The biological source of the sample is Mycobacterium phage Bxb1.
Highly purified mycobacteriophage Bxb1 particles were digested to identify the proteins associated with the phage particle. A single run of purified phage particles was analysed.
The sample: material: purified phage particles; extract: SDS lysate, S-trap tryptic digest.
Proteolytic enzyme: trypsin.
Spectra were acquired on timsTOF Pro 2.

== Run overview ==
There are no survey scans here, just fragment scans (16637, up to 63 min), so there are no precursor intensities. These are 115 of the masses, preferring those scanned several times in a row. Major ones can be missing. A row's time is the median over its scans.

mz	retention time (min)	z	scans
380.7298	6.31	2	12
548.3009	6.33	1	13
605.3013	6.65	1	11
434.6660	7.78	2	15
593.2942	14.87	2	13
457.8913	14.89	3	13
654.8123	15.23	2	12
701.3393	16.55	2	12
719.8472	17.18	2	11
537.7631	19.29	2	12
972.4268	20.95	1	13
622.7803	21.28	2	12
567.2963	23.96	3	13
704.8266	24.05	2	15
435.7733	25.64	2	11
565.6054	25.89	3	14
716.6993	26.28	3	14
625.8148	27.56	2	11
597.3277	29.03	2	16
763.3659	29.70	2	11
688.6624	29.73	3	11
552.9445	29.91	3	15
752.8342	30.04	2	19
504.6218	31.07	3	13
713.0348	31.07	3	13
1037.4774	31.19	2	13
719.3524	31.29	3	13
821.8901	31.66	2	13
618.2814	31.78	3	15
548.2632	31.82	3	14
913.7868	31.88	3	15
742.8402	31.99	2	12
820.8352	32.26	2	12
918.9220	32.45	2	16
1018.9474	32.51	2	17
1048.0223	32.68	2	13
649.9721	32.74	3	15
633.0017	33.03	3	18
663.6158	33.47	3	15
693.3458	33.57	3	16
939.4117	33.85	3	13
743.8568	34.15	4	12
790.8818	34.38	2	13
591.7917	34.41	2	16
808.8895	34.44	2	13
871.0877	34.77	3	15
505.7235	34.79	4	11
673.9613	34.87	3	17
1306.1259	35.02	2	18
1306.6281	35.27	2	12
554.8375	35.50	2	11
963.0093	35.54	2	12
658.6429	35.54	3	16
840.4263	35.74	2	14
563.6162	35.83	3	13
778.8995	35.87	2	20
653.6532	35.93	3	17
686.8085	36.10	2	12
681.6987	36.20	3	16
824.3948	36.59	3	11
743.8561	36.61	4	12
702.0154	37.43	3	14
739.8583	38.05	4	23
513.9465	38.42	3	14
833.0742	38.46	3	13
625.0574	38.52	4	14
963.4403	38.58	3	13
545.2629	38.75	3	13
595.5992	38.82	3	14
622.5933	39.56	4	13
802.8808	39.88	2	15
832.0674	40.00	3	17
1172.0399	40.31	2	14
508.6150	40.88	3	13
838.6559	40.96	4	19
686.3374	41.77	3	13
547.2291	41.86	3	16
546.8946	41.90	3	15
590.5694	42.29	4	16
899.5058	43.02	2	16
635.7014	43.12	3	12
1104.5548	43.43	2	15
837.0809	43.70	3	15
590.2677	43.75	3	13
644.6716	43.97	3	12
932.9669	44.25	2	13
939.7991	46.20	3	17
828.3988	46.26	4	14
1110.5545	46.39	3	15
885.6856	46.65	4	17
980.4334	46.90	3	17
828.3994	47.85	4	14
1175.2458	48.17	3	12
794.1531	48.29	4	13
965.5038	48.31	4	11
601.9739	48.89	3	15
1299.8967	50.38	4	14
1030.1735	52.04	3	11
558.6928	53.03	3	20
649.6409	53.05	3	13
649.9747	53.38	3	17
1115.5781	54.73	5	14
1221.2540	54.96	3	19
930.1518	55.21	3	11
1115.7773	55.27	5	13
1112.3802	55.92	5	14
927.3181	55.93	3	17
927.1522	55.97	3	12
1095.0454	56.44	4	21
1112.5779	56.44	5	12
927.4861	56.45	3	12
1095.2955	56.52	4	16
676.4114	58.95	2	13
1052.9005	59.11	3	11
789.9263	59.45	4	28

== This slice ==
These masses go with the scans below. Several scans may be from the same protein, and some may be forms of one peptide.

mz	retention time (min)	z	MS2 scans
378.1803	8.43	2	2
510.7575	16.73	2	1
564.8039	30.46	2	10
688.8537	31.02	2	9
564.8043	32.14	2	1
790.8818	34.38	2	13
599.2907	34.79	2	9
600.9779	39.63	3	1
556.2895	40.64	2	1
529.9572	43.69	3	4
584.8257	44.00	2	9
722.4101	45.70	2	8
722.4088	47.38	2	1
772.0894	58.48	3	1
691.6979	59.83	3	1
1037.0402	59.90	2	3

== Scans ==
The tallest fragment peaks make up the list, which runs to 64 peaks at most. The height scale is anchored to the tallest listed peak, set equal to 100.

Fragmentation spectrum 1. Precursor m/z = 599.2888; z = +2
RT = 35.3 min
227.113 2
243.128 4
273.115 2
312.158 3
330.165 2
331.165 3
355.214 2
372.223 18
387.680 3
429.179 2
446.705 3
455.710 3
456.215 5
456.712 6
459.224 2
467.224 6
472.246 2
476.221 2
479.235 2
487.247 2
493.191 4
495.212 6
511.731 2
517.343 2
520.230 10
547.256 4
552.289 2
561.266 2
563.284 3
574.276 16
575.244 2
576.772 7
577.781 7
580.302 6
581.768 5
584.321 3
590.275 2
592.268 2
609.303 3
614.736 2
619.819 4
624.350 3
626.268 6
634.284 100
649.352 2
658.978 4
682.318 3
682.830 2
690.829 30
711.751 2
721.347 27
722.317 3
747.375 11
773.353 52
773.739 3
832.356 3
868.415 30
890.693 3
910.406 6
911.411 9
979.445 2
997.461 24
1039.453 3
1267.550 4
Matches:
* SLEFFSDPQK	99%
Peak annotations:
868.415 → y7+
721.347 → y6+
997.461 → y8+
372.223 → y3+
574.276 → y5+
547.256 → y9-NH3++
312.158 → b3-H2O+
979.445 → y8-H2O+
330.165 → b3+
487.247 → y4+
590.275 → precursor-H2O++
459.224 → b4-H2O+

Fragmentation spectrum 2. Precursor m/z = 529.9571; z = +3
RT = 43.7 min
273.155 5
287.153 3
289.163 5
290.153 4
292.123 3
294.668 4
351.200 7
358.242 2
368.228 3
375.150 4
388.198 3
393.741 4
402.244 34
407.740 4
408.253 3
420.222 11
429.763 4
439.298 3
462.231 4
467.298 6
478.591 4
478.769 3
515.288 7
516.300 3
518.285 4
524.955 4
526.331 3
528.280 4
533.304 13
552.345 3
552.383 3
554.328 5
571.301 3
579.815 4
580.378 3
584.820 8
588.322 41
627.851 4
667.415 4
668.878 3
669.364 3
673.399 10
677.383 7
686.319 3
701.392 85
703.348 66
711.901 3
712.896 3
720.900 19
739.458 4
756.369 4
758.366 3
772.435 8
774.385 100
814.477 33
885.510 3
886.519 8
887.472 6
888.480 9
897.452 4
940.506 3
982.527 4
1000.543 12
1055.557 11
Matches:
* FSGKLPAIADWINR	99%
Peak annotations:
774.385 → y6+
701.392 → b7+
703.348 → y5+
588.322 → y4+
402.244 → y3+
814.477 → b8+
720.900 → y13++
533.304 → b5+
1000.543 → b10+
1055.557 → y9+
420.222 → b4+
673.399 → a7+
584.820 → y10++
515.288 → b5-H2O+
677.383 → y12++
351.200 → b7++
887.472 → y7+
289.163 → y2+
273.155 → int(SGK)
407.740 → b8++
528.280 → y9++
982.527 → b10-H2O+
294.668 → y4++
756.369 → y6-H2O+
686.319 → y5-NH3+
571.301 → y4-NH3+
940.506 → y8-H2O+
711.901 → y13-H2O++
885.510 → b9+
668.878 → y12-NH3++
292.123 → b3+

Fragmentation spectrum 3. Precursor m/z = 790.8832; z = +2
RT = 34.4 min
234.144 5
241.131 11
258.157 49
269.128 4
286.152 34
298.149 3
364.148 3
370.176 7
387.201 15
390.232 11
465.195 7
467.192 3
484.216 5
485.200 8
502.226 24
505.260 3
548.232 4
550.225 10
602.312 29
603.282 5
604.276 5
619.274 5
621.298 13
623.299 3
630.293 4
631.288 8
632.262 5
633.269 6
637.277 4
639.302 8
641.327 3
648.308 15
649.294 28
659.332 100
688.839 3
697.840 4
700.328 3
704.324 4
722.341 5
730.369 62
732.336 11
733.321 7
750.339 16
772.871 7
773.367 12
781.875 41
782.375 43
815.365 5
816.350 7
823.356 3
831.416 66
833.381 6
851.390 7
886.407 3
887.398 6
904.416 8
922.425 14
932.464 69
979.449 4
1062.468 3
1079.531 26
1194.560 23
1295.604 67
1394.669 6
Matches:
* WVTDFTTAGPDGVSK	99%
Peak annotations:
659.332 → y7+
932.464 → y10+
1295.604 → y13+
831.416 → y9+
730.369 → y8+
258.157 → a2+
782.375 → precursor-H2O++ 13C
781.875 → precursor-H2O++
286.152 → b2+
602.312 → y6+
649.294 → b5+
1079.531 → y11+
502.226 → b4+
1194.560 → y12+
750.339 → b6+
387.201 → b3+
648.308 → y13++
922.425 → b8+
621.298 → a5+
390.232 → y4+
732.336 → b6-H2O+
904.416 → b8-H2O+
631.288 → b5-H2O+
639.302 → y13-H2O++
851.390 → b7+
465.195 → int(TDFT)
1394.669 → y14+
833.381 → b7-H2O+
234.144 → y2+
484.216 → b4-H2O+
979.449 → b9+
697.840 → y14++
641.327 → y7-H2O+
688.839 → y14-H2O++
505.260 → y5+
364.148 → int(TDF)

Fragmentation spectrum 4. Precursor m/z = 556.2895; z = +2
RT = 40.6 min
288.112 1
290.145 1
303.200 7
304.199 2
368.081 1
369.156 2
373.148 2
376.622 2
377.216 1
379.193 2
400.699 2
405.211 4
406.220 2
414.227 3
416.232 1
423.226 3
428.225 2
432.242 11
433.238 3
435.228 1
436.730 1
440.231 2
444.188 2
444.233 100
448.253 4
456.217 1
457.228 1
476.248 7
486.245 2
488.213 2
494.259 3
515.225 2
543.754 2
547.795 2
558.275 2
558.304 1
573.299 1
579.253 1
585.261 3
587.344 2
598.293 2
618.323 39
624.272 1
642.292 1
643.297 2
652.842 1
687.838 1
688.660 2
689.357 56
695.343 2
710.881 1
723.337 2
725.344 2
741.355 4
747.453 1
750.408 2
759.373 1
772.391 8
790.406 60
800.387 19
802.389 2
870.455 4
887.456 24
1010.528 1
Matches:
* [Gln->pyro-Glu]-QIPTAWEGVK	99%
Peak annotations:
444.233 → y8++
790.406 → y7+
689.357 → y6+
618.323 → y5+
887.456 → y8+
432.242 → y4+
772.391 → y7-H2O+
303.200 → y3+
476.248 → b5-H2O+
405.211 → b4-H2O+
585.261 → int(PTAWE)
494.259 → b5+
423.226 → b4+
373.148 → int(WEG)
444.188 → int(AWEG)
488.213 → int(TAWE)
435.228 → y8-H2O++

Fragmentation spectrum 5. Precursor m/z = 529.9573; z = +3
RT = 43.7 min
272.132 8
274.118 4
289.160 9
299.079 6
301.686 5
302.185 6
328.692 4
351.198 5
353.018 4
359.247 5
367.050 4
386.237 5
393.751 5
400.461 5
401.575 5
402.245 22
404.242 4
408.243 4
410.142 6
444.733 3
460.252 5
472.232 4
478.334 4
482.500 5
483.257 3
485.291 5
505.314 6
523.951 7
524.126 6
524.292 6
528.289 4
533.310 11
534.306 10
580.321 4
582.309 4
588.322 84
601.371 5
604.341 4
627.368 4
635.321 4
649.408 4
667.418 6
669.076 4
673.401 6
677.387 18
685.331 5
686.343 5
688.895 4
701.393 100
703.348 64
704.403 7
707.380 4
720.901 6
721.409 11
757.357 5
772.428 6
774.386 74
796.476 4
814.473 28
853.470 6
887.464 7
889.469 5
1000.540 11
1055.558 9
The same precursor as scan 2 and at about the same time. The peaks in common include scan 2's y4+, y5+, y6+, y7+, y9+, y9++, y12++ and y13++.
Matches:
* FSGKLPAIADWINR	99%
Peak annotations:
701.393 → b7+
588.322 → y4+
774.386 → y6+
703.348 → y5+
814.473 → b8+
402.245 → y3+
677.387 → y12++
1000.540 → b10+
533.310 → b5+
721.409 → y13++ 13C
1055.558 → y9+
289.160 → y2+
272.132 → y2-NH3+
523.951 → precursor-H2O+++
887.464 → y7+
720.901 → y13++
524.292 → precursor-NH3+++
505.314 → a5+
673.401 → a7+
757.357 → y6-NH3+
685.331 → y5-H2O+
386.237 → int(SGKL)
351.198 → b7++
274.118 → b3-H2O+
796.476 → b8-H2O+
528.289 → y9++
707.380 → b13++

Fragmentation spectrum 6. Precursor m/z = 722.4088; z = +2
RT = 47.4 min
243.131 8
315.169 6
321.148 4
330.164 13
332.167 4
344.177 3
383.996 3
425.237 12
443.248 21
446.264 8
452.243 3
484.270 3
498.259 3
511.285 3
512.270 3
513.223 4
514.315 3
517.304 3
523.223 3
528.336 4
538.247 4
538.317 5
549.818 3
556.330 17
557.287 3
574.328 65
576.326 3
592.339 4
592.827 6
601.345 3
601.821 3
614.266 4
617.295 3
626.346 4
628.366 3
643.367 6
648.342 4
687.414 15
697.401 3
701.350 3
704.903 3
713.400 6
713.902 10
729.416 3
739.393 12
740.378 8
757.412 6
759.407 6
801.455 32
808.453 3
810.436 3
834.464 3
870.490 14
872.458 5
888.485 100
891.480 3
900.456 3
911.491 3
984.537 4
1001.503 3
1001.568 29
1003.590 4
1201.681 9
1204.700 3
Matches:
* IESLISNIGAAISR	99%
Peak annotations:
888.485 → y9+
574.328 → y6+
801.455 → y8+
1001.568 → y10+
443.248 → b4+
556.330 → b5+
687.414 → y7+
870.490 → b8+
330.164 → b3+
739.393 → b7-H2O+
425.237 → b4-H2O+
713.902 → precursor-NH3++
1201.681 → y12+
243.131 → b2+
740.378 → b7-NH3+
446.264 → y4+
592.827 → y12-NH3++
713.400 → precursor-H2O++
757.412 → b7+
643.367 → b6+
538.317 → b5-H2O+
984.537 → y10-NH3+
592.339 → y12-H2O++
528.336 → a5+
517.304 → y5+
601.345 → y12++

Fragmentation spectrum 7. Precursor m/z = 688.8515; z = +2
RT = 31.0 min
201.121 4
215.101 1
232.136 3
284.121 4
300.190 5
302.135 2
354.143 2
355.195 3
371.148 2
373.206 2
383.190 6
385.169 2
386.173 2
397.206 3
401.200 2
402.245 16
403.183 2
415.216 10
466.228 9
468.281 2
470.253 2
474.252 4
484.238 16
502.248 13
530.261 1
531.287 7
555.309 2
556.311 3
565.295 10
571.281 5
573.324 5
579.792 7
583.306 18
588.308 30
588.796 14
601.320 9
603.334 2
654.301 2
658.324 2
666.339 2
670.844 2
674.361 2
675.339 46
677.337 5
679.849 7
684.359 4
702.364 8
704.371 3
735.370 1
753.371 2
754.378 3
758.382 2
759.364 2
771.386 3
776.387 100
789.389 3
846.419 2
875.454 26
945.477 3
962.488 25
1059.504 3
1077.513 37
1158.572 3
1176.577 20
Matches:
* SIVDSVTSGEGLGR	99%
Peak annotations:
776.387 → y8+
675.339 → y7+
1077.513 → y11+
588.308 → y6+
875.454 → y9+
962.488 → y10+
1176.577 → y12+
583.306 → b6-H2O+
402.245 → y4+
484.238 → b5-H2O+
588.796 → y12++
502.248 → b5+
415.216 → b4+
601.320 → b6+
702.364 → b7+
531.287 → y5+
679.849 → precursor-H2O++
579.792 → y12-H2O++
300.190 → b3+
571.281 → y6-NH3+
573.324 → a6+
474.252 → a5+
684.359 → b7-H2O+
201.121 → b2+
284.121 → int(VDS-H2O)
1059.504 → y11-H2O+
397.206 → b4-H2O+
771.386 → b8-H2O+
1158.572 → y12-H2O+
232.136 → y2+
789.389 → b8+
403.183 → int(DSVT)
758.382 → y8-H2O+
302.135 → int(VDS)
401.200 → int(VDSV)
759.364 → y8-NH3+
846.419 → b9+
215.101 → int(VD)
530.261 → y11-H2O++

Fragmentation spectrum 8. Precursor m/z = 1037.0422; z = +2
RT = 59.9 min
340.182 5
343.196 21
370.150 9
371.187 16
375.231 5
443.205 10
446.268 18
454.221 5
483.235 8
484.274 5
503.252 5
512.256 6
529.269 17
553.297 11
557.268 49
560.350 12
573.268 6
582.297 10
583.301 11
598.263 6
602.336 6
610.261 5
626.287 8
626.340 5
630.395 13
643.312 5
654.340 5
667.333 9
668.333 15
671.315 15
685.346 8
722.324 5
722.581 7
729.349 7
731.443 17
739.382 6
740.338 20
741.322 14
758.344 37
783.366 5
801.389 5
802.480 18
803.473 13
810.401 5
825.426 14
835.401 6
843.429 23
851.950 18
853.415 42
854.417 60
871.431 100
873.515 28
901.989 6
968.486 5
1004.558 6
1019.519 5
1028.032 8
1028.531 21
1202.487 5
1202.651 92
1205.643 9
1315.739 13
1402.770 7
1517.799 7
Matches:
* AAEVWNSIPTMAATAIASIR	99%
Peak annotations:
871.431 → b8+
1202.651 → y12+
854.417 → b8-NH3+
557.268 → b5+
853.415 → b8-H2O+
758.344 → b7+
873.515 → y9+
843.429 → y16-NH3++
343.196 → a4+
1028.531 → precursor-NH3++
740.338 → b7-H2O+
802.480 → y8+
851.950 → y16++
446.268 → y4+
731.443 → y7+
371.187 → b4+
671.315 → b6+
741.322 → b7-NH3+
1315.739 → y13+
630.395 → y6+
553.297 → y11++
1028.032 → precursor-H2O++
1402.770 → y14+
1004.558 → y10+
573.268 → int(PTMAAT)
968.486 → b9+
375.231 → y3+

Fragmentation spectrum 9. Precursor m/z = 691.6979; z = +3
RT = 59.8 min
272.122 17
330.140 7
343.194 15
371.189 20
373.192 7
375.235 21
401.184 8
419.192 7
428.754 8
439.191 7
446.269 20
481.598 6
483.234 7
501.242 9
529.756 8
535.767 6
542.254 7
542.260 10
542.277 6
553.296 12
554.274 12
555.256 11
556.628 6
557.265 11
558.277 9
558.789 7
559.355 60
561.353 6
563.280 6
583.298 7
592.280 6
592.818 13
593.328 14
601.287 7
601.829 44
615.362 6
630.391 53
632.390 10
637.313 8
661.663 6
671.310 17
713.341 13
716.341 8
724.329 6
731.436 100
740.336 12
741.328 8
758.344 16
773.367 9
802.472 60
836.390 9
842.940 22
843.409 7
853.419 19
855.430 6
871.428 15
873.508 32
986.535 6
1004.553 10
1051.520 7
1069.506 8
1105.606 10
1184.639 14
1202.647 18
Same neutral mass as scan 8, in a different charge state and at about the same time. Shared peaks include scan 8's y4+, y6+, y7+, y8+, y9+, y10+, y11++ and y12+.
Matches:
* AAEVWNSIPTMAATAIASIR	99%
Peak annotations:
731.436 → y7+
559.355 → y5+
802.472 → y8+
630.391 → y6+
601.829 → y12++
873.508 → y9+
842.940 → y16-H2O++
375.235 → y3+
371.189 → b4+
446.269 → y4+
853.419 → b8-H2O+
1202.647 → y12+
272.122 → b3+
671.310 → b6+
758.344 → b7+
343.194 → a4+
871.428 → b8+
1184.639 → y12-H2O+
592.818 → y12-H2O++
553.296 → y11++
740.336 → b7-H2O+
557.265 → b5+
1004.553 → y10+
1105.606 → y11+
501.242 → int(WNSI)
401.184 → int(PTMA)
1051.520 → b10-H2O+
986.535 → y10-H2O+

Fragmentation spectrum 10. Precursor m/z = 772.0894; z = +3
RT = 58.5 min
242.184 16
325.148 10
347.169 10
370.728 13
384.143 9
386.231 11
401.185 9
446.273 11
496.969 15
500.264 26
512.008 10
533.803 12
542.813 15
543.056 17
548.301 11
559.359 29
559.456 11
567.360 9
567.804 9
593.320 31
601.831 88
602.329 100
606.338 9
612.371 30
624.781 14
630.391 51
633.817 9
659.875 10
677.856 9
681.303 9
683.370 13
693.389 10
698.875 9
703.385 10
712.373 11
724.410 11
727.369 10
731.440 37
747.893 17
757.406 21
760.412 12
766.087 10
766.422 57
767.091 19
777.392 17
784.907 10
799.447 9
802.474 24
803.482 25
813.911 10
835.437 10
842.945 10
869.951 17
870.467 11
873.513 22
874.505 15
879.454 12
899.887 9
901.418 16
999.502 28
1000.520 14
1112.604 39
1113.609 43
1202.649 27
Compared with scan 9, this peptide measures about 241.17 Da heavier. Shared peaks include scan 9's y4+, y5+, y6+, y7+, y8+, y9+, y12+ and y12++. Moved by the same mass: scan 9's b4+ to 612.371 (b6+ here), b8+ to 1112.604 (b10+ here).
Matches:
* LKAAEVWNSIPTMAATAIASIR	90%
Peak annotations:
602.329 → y12++ 13C
601.831 → y12++
766.422 → precursor-NH3+++
630.391 → y6+
1113.609 → b10+ 13C
1112.604 → b10+
731.440 → y7+
593.320 → y12-NH3++
612.371 → b6+
559.359 → y5+
1202.649 → y12+
500.264 → b9++
802.474 → y8+
873.513 → y9+
869.951 → b17-NH3++
747.893 → b14-H2O++
242.184 → b2+
548.301 → b10-NH3++
712.373 → b13-H2O++
446.273 → y4+
766.087 → precursor-H2O+++
842.945 → b16++
401.185 → int(PTMA)

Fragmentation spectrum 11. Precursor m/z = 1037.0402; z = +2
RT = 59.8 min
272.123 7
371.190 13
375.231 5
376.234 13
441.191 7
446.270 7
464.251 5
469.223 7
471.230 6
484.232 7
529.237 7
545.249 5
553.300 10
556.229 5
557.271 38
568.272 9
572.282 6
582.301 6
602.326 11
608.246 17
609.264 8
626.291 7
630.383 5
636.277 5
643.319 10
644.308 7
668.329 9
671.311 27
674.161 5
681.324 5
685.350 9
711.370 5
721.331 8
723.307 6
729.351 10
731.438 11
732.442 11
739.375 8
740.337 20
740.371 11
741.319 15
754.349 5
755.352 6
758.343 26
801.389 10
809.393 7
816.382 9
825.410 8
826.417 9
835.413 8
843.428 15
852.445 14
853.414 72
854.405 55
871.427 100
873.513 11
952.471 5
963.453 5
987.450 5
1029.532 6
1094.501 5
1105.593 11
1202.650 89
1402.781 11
Same precursor as scan 8 and at about the same time. Shared peaks include that scan's y3+, y4+, y6+, y7+, y9+, y11++, y12+ and y14+.
Matches:
* AAEVWNSIPTMAATAIASIR	99%
Peak annotations:
871.427 → b8+
1202.650 → y12+
853.414 → b8-H2O+
854.405 → b8-NH3+
557.271 → b5+
671.311 → b6+
758.343 → b7+
740.337 → b7-H2O+
843.428 → y16-NH3++
741.319 → b7-NH3+
371.190 → b4+
873.513 → y9+
1105.593 → y11+
731.438 → y7+
1402.781 → y14+
643.319 → a6+
553.300 → y11++
272.123 → b3+
446.270 → y4+
529.237 → int(EVWN)
375.231 → y3+
630.383 → y6+

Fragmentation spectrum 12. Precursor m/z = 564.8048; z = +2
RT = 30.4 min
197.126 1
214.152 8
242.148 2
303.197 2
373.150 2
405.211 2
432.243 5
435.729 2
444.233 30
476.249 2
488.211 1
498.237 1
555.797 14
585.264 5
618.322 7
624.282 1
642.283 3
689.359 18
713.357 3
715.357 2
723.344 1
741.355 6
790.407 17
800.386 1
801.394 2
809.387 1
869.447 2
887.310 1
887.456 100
Compared with scan 4, the neutral mass is about 17.03 Da heavier. The peaks in common include that scan's y3+, y4+, y5+, y6+, y7+, y8+ and y8++.
Matches:
* QIPTAWEGVK	99%
Peak annotations:
887.456 → y8+
444.233 → y8++
689.359 → y6+
790.407 → y7+
555.797 → precursor-H2O++
214.152 → a2+
618.322 → y5+
432.243 → y4+
585.264 → int(PTAWE)
642.283 → int(PTAWEG)
303.197 → y3+
869.447 → y8-H2O+
373.150 → int(WEG)
242.148 → b2+
809.387 → b7-NH3+
488.211 → int(TAWE)

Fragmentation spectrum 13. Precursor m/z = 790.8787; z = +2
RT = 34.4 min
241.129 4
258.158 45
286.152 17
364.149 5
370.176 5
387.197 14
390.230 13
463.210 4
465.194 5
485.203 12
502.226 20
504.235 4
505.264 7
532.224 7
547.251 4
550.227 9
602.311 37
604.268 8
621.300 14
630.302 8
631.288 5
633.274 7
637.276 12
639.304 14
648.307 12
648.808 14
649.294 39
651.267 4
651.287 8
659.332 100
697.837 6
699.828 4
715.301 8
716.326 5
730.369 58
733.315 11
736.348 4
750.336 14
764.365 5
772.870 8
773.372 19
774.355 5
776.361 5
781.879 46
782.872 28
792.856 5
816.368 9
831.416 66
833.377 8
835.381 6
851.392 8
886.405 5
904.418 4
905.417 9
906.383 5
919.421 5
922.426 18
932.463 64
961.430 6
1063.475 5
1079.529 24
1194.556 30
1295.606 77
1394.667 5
Same precursor as scan 3 and at about the same time. Shared peaks include scan 3's y9+, y10+, y11+, y12+, y13+, y13++, y14+ and y14++.
Matches:
* WVTDFTTAGPDGVSK	99%
Peak annotations:
659.332 → y7+
1295.606 → y13+
831.416 → y9+
932.463 → y10+
730.369 → y8+
781.879 → precursor-H2O++
258.158 → a2+
649.294 → b5+
602.311 → y6+
1194.556 → y12+
1079.529 → y11+
502.226 → b4+
922.426 → b8+
286.152 → b2+
387.197 → b3+
621.300 → a5+
639.304 → y13-H2O++
750.336 → b6+
648.808 → y13++ 13C
390.230 → y4+
648.307 → y13++
833.377 → b7-H2O+
851.392 → b7+
505.264 → y5+
961.430 → b9-H2O+
697.837 → y14++
631.288 → b5-H2O+
364.149 → int(TDF)
1394.667 → y14+
465.194 → int(TDFT)
904.418 → b8-H2O+

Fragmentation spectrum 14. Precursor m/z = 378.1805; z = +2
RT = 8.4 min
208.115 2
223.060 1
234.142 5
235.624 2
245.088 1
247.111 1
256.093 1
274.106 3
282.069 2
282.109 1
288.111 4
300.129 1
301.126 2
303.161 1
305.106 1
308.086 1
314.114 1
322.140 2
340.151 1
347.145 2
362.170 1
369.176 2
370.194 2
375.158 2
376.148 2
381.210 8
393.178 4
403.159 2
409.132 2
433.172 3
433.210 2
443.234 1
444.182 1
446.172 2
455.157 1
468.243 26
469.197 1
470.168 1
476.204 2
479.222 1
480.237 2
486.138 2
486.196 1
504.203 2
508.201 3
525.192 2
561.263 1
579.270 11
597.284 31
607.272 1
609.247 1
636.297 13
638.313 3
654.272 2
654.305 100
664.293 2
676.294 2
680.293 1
Matches:
* TGESFSK	99%
Peak annotations:
654.305 → y6+
597.284 → y5+
468.243 → y4+
636.297 → y6-H2O+
579.270 → y5-H2O+
381.210 → y3+
234.142 → y2+
369.176 → precursor-H2O++
322.140 → int(SFS)
504.203 → b5-H2O+
609.247 → b6+

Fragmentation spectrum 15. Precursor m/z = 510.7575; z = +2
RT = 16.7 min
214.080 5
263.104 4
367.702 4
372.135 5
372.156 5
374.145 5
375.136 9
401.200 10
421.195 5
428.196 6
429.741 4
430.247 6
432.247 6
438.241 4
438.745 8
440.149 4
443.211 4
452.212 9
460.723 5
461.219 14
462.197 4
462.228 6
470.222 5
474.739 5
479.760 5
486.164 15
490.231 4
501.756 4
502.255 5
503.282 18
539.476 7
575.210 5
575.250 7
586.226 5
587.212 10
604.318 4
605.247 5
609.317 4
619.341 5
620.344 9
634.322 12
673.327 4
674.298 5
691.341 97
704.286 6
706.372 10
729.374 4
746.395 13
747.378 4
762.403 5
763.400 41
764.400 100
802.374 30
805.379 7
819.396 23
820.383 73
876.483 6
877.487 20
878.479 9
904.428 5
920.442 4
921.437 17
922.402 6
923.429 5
Matches:
* VTQ[Deamidated]GMADVAK	90%
Peak annotations:
691.341 → y7+
820.383 → y8+
802.374 → y8-H2O+
503.282 → y5+
921.437 → y9+
461.219 → y9++
634.322 → y6+
452.212 → y9-H2O++
704.286 → b7+
432.247 → y4+
502.255 → precursor-H2O++ 13C
673.327 → y7-H2O+
501.756 → precursor-H2O++

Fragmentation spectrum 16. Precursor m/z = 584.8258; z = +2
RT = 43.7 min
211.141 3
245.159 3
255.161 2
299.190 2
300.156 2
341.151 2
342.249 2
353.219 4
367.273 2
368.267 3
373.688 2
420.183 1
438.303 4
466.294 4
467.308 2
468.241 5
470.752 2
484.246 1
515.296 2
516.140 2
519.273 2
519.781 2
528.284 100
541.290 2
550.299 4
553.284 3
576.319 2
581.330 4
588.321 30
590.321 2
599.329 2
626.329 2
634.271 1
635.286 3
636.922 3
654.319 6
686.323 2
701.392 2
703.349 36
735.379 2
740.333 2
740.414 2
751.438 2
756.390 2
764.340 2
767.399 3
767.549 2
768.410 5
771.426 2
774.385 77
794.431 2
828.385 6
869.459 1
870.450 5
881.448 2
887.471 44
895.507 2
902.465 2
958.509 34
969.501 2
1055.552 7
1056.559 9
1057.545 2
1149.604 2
Against scan 2, this peptide measures about 419.21 Da lighter. Recurring here: scan 2's y4+, y5+, y6+, y7+, y9+ and y9++. Moved by the same mass: that scan's b9+ to 466.294 (b5+ here), b10+ to 581.330 (b6+ here).
Matches:
* LPAIADWINR	99%
Peak annotations:
528.284 → y9++
774.385 → y6+
887.471 → y7+
703.349 → y5+
958.509 → y8+
588.321 → y4+
1055.552 → y9+
654.319 → int(PAIADW)
468.241 → int(PAIAD)
870.450 → y7-NH3+
581.330 → b6+
353.219 → int(PAIA)
438.303 → a5+
466.294 → b5+
767.399 → b7+
211.141 → b2+
519.781 → y9-NH3++
519.273 → y9-H2O++
470.752 → y8-H2O++
756.390 → y6-H2O+
300.156 → int(IAD)
576.319 → precursor-NH3++
686.323 → y5-NH3+
869.459 → y7-H2O+

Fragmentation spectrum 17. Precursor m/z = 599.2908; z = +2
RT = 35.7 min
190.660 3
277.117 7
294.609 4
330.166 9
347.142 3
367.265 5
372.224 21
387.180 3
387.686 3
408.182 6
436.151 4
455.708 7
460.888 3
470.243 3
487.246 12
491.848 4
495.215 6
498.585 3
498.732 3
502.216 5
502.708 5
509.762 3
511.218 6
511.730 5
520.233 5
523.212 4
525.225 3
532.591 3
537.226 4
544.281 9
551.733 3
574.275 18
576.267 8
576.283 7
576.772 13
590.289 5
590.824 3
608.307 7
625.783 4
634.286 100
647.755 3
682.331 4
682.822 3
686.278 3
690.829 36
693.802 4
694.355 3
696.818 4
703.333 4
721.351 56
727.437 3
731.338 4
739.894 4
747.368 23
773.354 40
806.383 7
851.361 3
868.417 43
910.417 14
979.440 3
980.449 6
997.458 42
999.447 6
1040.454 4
The same precursor as scan 1 and at about the same time. Recurring here: that scan's b3+, y3+, y4+, y5+, y6+, y7+ and y8+.
Matches:
* SLEFFSDPQK	99%
Peak annotations:
721.351 → y6+
868.417 → y7+
997.458 → y8+
372.224 → y3+
574.275 → y5+
487.246 → y4+
330.166 → b3+
511.218 → int(EFFS)
980.449 → y8-NH3+
590.289 → precursor-H2O++
703.333 → y6-H2O+
979.440 → y8-H2O+

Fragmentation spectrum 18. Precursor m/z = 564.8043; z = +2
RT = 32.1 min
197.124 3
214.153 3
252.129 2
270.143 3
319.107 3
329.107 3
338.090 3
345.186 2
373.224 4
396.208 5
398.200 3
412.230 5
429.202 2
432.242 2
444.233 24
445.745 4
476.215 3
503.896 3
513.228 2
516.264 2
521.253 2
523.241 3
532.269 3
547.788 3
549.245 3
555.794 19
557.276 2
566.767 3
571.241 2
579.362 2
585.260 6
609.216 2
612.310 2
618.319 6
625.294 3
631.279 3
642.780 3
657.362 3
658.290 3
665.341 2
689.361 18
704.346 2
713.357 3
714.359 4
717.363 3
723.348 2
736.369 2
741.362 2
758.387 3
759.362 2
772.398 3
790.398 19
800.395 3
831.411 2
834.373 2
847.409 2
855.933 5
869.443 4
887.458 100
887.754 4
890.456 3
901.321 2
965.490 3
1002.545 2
The same precursor as scan 12, but 2 min later. Recurring here: scan 12's y4+, y5+, y6+, y7+, y8+ and y8++.
Matches:
* QIPTAWEGVK	99%
Peak annotations:
887.458 → y8+
444.233 → y8++
555.794 → precursor-H2O++
790.398 → y7+
689.361 → y6+
585.260 → int(PTAWE)
618.319 → y5+
869.443 → y8-H2O+
270.143 → int(PTA)
214.153 → a2+
772.398 → y7-H2O+
345.186 → y6++
432.242 → y4+

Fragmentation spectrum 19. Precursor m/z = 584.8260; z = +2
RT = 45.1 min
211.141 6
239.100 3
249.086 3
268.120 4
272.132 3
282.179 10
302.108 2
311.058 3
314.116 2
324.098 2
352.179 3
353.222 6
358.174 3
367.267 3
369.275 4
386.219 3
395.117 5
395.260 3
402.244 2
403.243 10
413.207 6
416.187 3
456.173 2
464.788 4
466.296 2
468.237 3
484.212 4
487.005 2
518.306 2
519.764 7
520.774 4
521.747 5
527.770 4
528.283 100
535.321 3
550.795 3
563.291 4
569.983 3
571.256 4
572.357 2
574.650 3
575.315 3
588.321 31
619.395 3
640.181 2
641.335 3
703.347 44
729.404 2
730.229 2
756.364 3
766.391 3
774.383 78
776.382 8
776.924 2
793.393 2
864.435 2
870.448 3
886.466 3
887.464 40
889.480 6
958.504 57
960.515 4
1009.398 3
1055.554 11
Same precursor as scan 16. Recurring here: that scan's b5+, y4+, y5+, y6+, y7+, y8+, y9+ and y9++.
Matches:
* LPAIADWINR	99%
Peak annotations:
528.283 → y9++
774.383 → y6+
958.504 → y8+
703.347 → y5+
887.464 → y7+
588.321 → y4+
1055.554 → y9+
282.179 → b3+
519.764 → y9-NH3++
211.141 → b2+
352.179 → y5++
870.448 → y7-NH3+
756.364 → y6-H2O+
395.260 → b4+
272.132 → y2-NH3+
367.267 → a4+
466.296 → b5+
402.244 → y3+

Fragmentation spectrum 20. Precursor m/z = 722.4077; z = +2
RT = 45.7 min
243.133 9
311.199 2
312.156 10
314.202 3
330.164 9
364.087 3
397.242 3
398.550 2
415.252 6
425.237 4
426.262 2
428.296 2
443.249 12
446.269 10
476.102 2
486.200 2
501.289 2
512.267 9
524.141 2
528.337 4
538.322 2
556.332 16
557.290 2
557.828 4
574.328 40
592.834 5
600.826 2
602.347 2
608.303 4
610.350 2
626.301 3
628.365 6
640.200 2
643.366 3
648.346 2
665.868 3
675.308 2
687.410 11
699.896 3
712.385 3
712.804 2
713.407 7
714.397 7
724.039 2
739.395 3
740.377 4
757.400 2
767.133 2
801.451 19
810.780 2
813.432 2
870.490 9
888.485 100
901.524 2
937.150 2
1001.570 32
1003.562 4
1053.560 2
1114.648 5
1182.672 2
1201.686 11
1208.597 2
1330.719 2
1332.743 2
The same precursor as scan 6, but 2 min earlier. The peaks in common include scan 6's b8+, y4+, y6+, y7+, y8+, y9+, y10+ and y12+.
Matches:
* IESLISNIGAAISR	99%
Peak annotations:
888.485 → y9+
574.328 → y6+
1001.570 → y10+
801.451 → y8+
556.332 → b5+
443.249 → b4+
1201.686 → y12+
687.410 → y7+
446.269 → y4+
312.156 → b3-H2O+
330.164 → b3+
243.133 → b2+
870.490 → b8+
713.407 → precursor-H2O++
415.252 → a4+
592.834 → y12-NH3++
1114.648 → y11+
557.828 → y11++
528.337 → a5+
740.377 → b7-NH3+
425.237 → b4-H2O+
643.366 → b6+
665.868 → y13++
739.395 → b7-H2O+
1330.719 → y13+
1182.672 → b12+
501.289 → y10++
538.322 → b5-H2O+
757.400 → b7+

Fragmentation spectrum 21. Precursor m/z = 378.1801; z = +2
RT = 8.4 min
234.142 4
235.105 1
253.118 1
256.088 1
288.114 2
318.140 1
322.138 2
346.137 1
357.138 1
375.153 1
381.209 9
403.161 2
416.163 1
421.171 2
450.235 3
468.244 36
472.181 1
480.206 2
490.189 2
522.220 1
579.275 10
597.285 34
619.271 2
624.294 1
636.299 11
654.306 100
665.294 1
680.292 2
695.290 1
The same precursor as scan 14 and at about the same time. The peaks in common include scan 14's y2+, y3+, y4+, y5+ and y6+.
Matches:
* TGESFSK	99%
Peak annotations:
654.306 → y6+
468.244 → y4+
597.285 → y5+
636.299 → y6-H2O+
579.275 → y5-H2O+
381.209 → y3+
234.142 → y2+
450.235 → y4-H2O+
421.171 → int(GESF)
322.138 → int(SFS)
288.114 → b3+
235.105 → int(SF)
375.153 → b4+
357.138 → b4-H2O+
522.220 → b5+

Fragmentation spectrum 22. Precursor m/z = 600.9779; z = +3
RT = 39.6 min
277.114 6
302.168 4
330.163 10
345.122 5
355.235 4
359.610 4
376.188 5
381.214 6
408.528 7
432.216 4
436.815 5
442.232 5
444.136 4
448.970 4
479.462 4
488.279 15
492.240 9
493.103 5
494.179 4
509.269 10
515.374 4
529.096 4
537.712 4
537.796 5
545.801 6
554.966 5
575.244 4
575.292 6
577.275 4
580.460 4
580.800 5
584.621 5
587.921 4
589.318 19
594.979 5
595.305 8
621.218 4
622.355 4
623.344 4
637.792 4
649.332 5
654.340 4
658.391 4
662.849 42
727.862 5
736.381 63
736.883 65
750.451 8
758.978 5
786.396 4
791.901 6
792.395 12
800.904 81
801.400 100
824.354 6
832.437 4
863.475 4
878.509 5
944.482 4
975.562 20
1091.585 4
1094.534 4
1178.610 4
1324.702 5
Compared with scan 17, the neutral mass is about 603.34 Da heavier. Shared peaks include that scan's b3+. Shifted by that mass: that scan's y3+ to 975.562 (y8+ here), y6+ to 1324.702 (y11+ here).
Matches:
* SLEFFSDPQKIQSFK	99%
Peak annotations:
801.400 → y13++ 13C
800.904 → y13++
736.883 → y12++ 13C
736.381 → y12++
662.849 → y11++
975.562 → y8+
589.318 → y10++
488.279 → y8++
792.395 → y13-NH3++
330.163 → b3+
509.269 → y4+
492.240 → y4-NH3+
595.305 → precursor-NH3+++
750.451 → y6+
791.901 → y13-H2O++
381.214 → y3+
545.801 → y9++
727.862 → y12-NH3++
1324.702 → y11+
878.509 → y7+
580.800 → y10-NH3++
594.979 → precursor-H2O+++
654.340 → y11-NH3++
302.168 → a3+
622.355 → y5+

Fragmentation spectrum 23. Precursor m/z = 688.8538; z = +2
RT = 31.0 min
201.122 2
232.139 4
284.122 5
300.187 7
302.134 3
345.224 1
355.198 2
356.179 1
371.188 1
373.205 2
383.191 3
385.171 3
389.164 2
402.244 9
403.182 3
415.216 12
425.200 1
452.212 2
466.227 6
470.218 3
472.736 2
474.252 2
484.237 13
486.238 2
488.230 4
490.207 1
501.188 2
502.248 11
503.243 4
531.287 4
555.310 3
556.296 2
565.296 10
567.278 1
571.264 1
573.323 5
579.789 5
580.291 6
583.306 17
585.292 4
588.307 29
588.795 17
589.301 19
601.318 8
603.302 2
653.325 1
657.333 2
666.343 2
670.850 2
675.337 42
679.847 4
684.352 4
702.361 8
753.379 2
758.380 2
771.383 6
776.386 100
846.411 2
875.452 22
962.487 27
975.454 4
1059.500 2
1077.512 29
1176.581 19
Same precursor as scan 7 and at about the same time. Shared peaks include that scan's y6+, y7+, y8+, y9+, y10+, y11+, y12+ and y12++.
Matches:
* SIVDSVTSGEGLGR	99%
Peak annotations:
776.386 → y8+
675.337 → y7+
1077.512 → y11+
588.307 → y6+
962.487 → y10+
875.452 → y9+
1176.581 → y12+
589.301 → y12++ 13C
583.306 → b6-H2O+
588.795 → y12++
484.237 → b5-H2O+
415.216 → b4+
502.248 → b5+
402.244 → y4+
702.361 → b7+
601.318 → b6+
300.187 → b3+
771.383 → b8-H2O+
580.291 → y12-H2O++ 13C
284.122 → int(VDS-H2O)
573.323 → a6+
579.789 → y12-H2O++
531.287 → y5+
684.352 → b7-H2O+
679.847 → precursor-H2O++
232.139 → y2+
975.454 → b10+
403.182 → int(DSVT)
302.134 → int(VDS)
472.736 → y10-H2O++
201.122 → b2+
657.333 → y7-H2O+
758.380 → y8-H2O+
846.411 → b9+
1059.500 → y11-H2O+
474.252 → a5+
345.224 → y3+

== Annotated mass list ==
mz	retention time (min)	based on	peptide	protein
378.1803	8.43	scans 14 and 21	TGESFSK	Tapemeasure protein (Q9B099)
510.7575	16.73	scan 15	VTQ[Deamidated]GMADVAK	Tapemeasure protein (Q9B099)
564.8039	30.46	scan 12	QIPTAWEGVK	Tapemeasure protein (Q9B099)
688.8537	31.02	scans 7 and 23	SIVDSVTSGEGLGR	Tapemeasure protein (Q9B099)
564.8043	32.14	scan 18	QIPTAWEGVK	Tapemeasure protein (Q9B099)
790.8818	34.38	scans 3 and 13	WVTDFTTAGPDGVSK	Tapemeasure protein (Q9B099)
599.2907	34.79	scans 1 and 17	SLEFFSDPQK	Tapemeasure protein (Q9B099)
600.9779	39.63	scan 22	SLEFFSDPQKIQSFK	Tapemeasure protein (Q9B099)
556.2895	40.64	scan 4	[Gln->pyro-Glu]-QIPTAWEGVK	Tapemeasure protein (Q9B099)
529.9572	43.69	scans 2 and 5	FSGKLPAIADWINR	Tapemeasure protein (Q9B099)
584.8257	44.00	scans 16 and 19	LPAIADWINR	Tapemeasure protein (Q9B099)
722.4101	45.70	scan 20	IESLISNIGAAISR	Tapemeasure protein (Q9B099)
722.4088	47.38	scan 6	IESLISNIGAAISR	Tapemeasure protein (Q9B099)
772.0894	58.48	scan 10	LKAAEVWNSIPTMAATAIASIR	Tapemeasure protein (Q9B099)
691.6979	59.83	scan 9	AAEVWNSIPTMAATAIASIR	Tapemeasure protein (Q9B099)
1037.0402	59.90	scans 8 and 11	AAEVWNSIPTMAATAIASIR	Tapemeasure protein (Q9B099)

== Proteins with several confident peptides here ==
- Scans 1, 2, 3, 4, 5, 6, 7, 8, 9, 10, 11, 12, 13, 14, 15, 16, 17, 18, 19, 20, 21, 22 and 23: 12 peptides of Tapemeasure protein (22, Q9B099). These scans cover residues 194-231, 250-285, 311-325 and 380-411 of its 823 residues.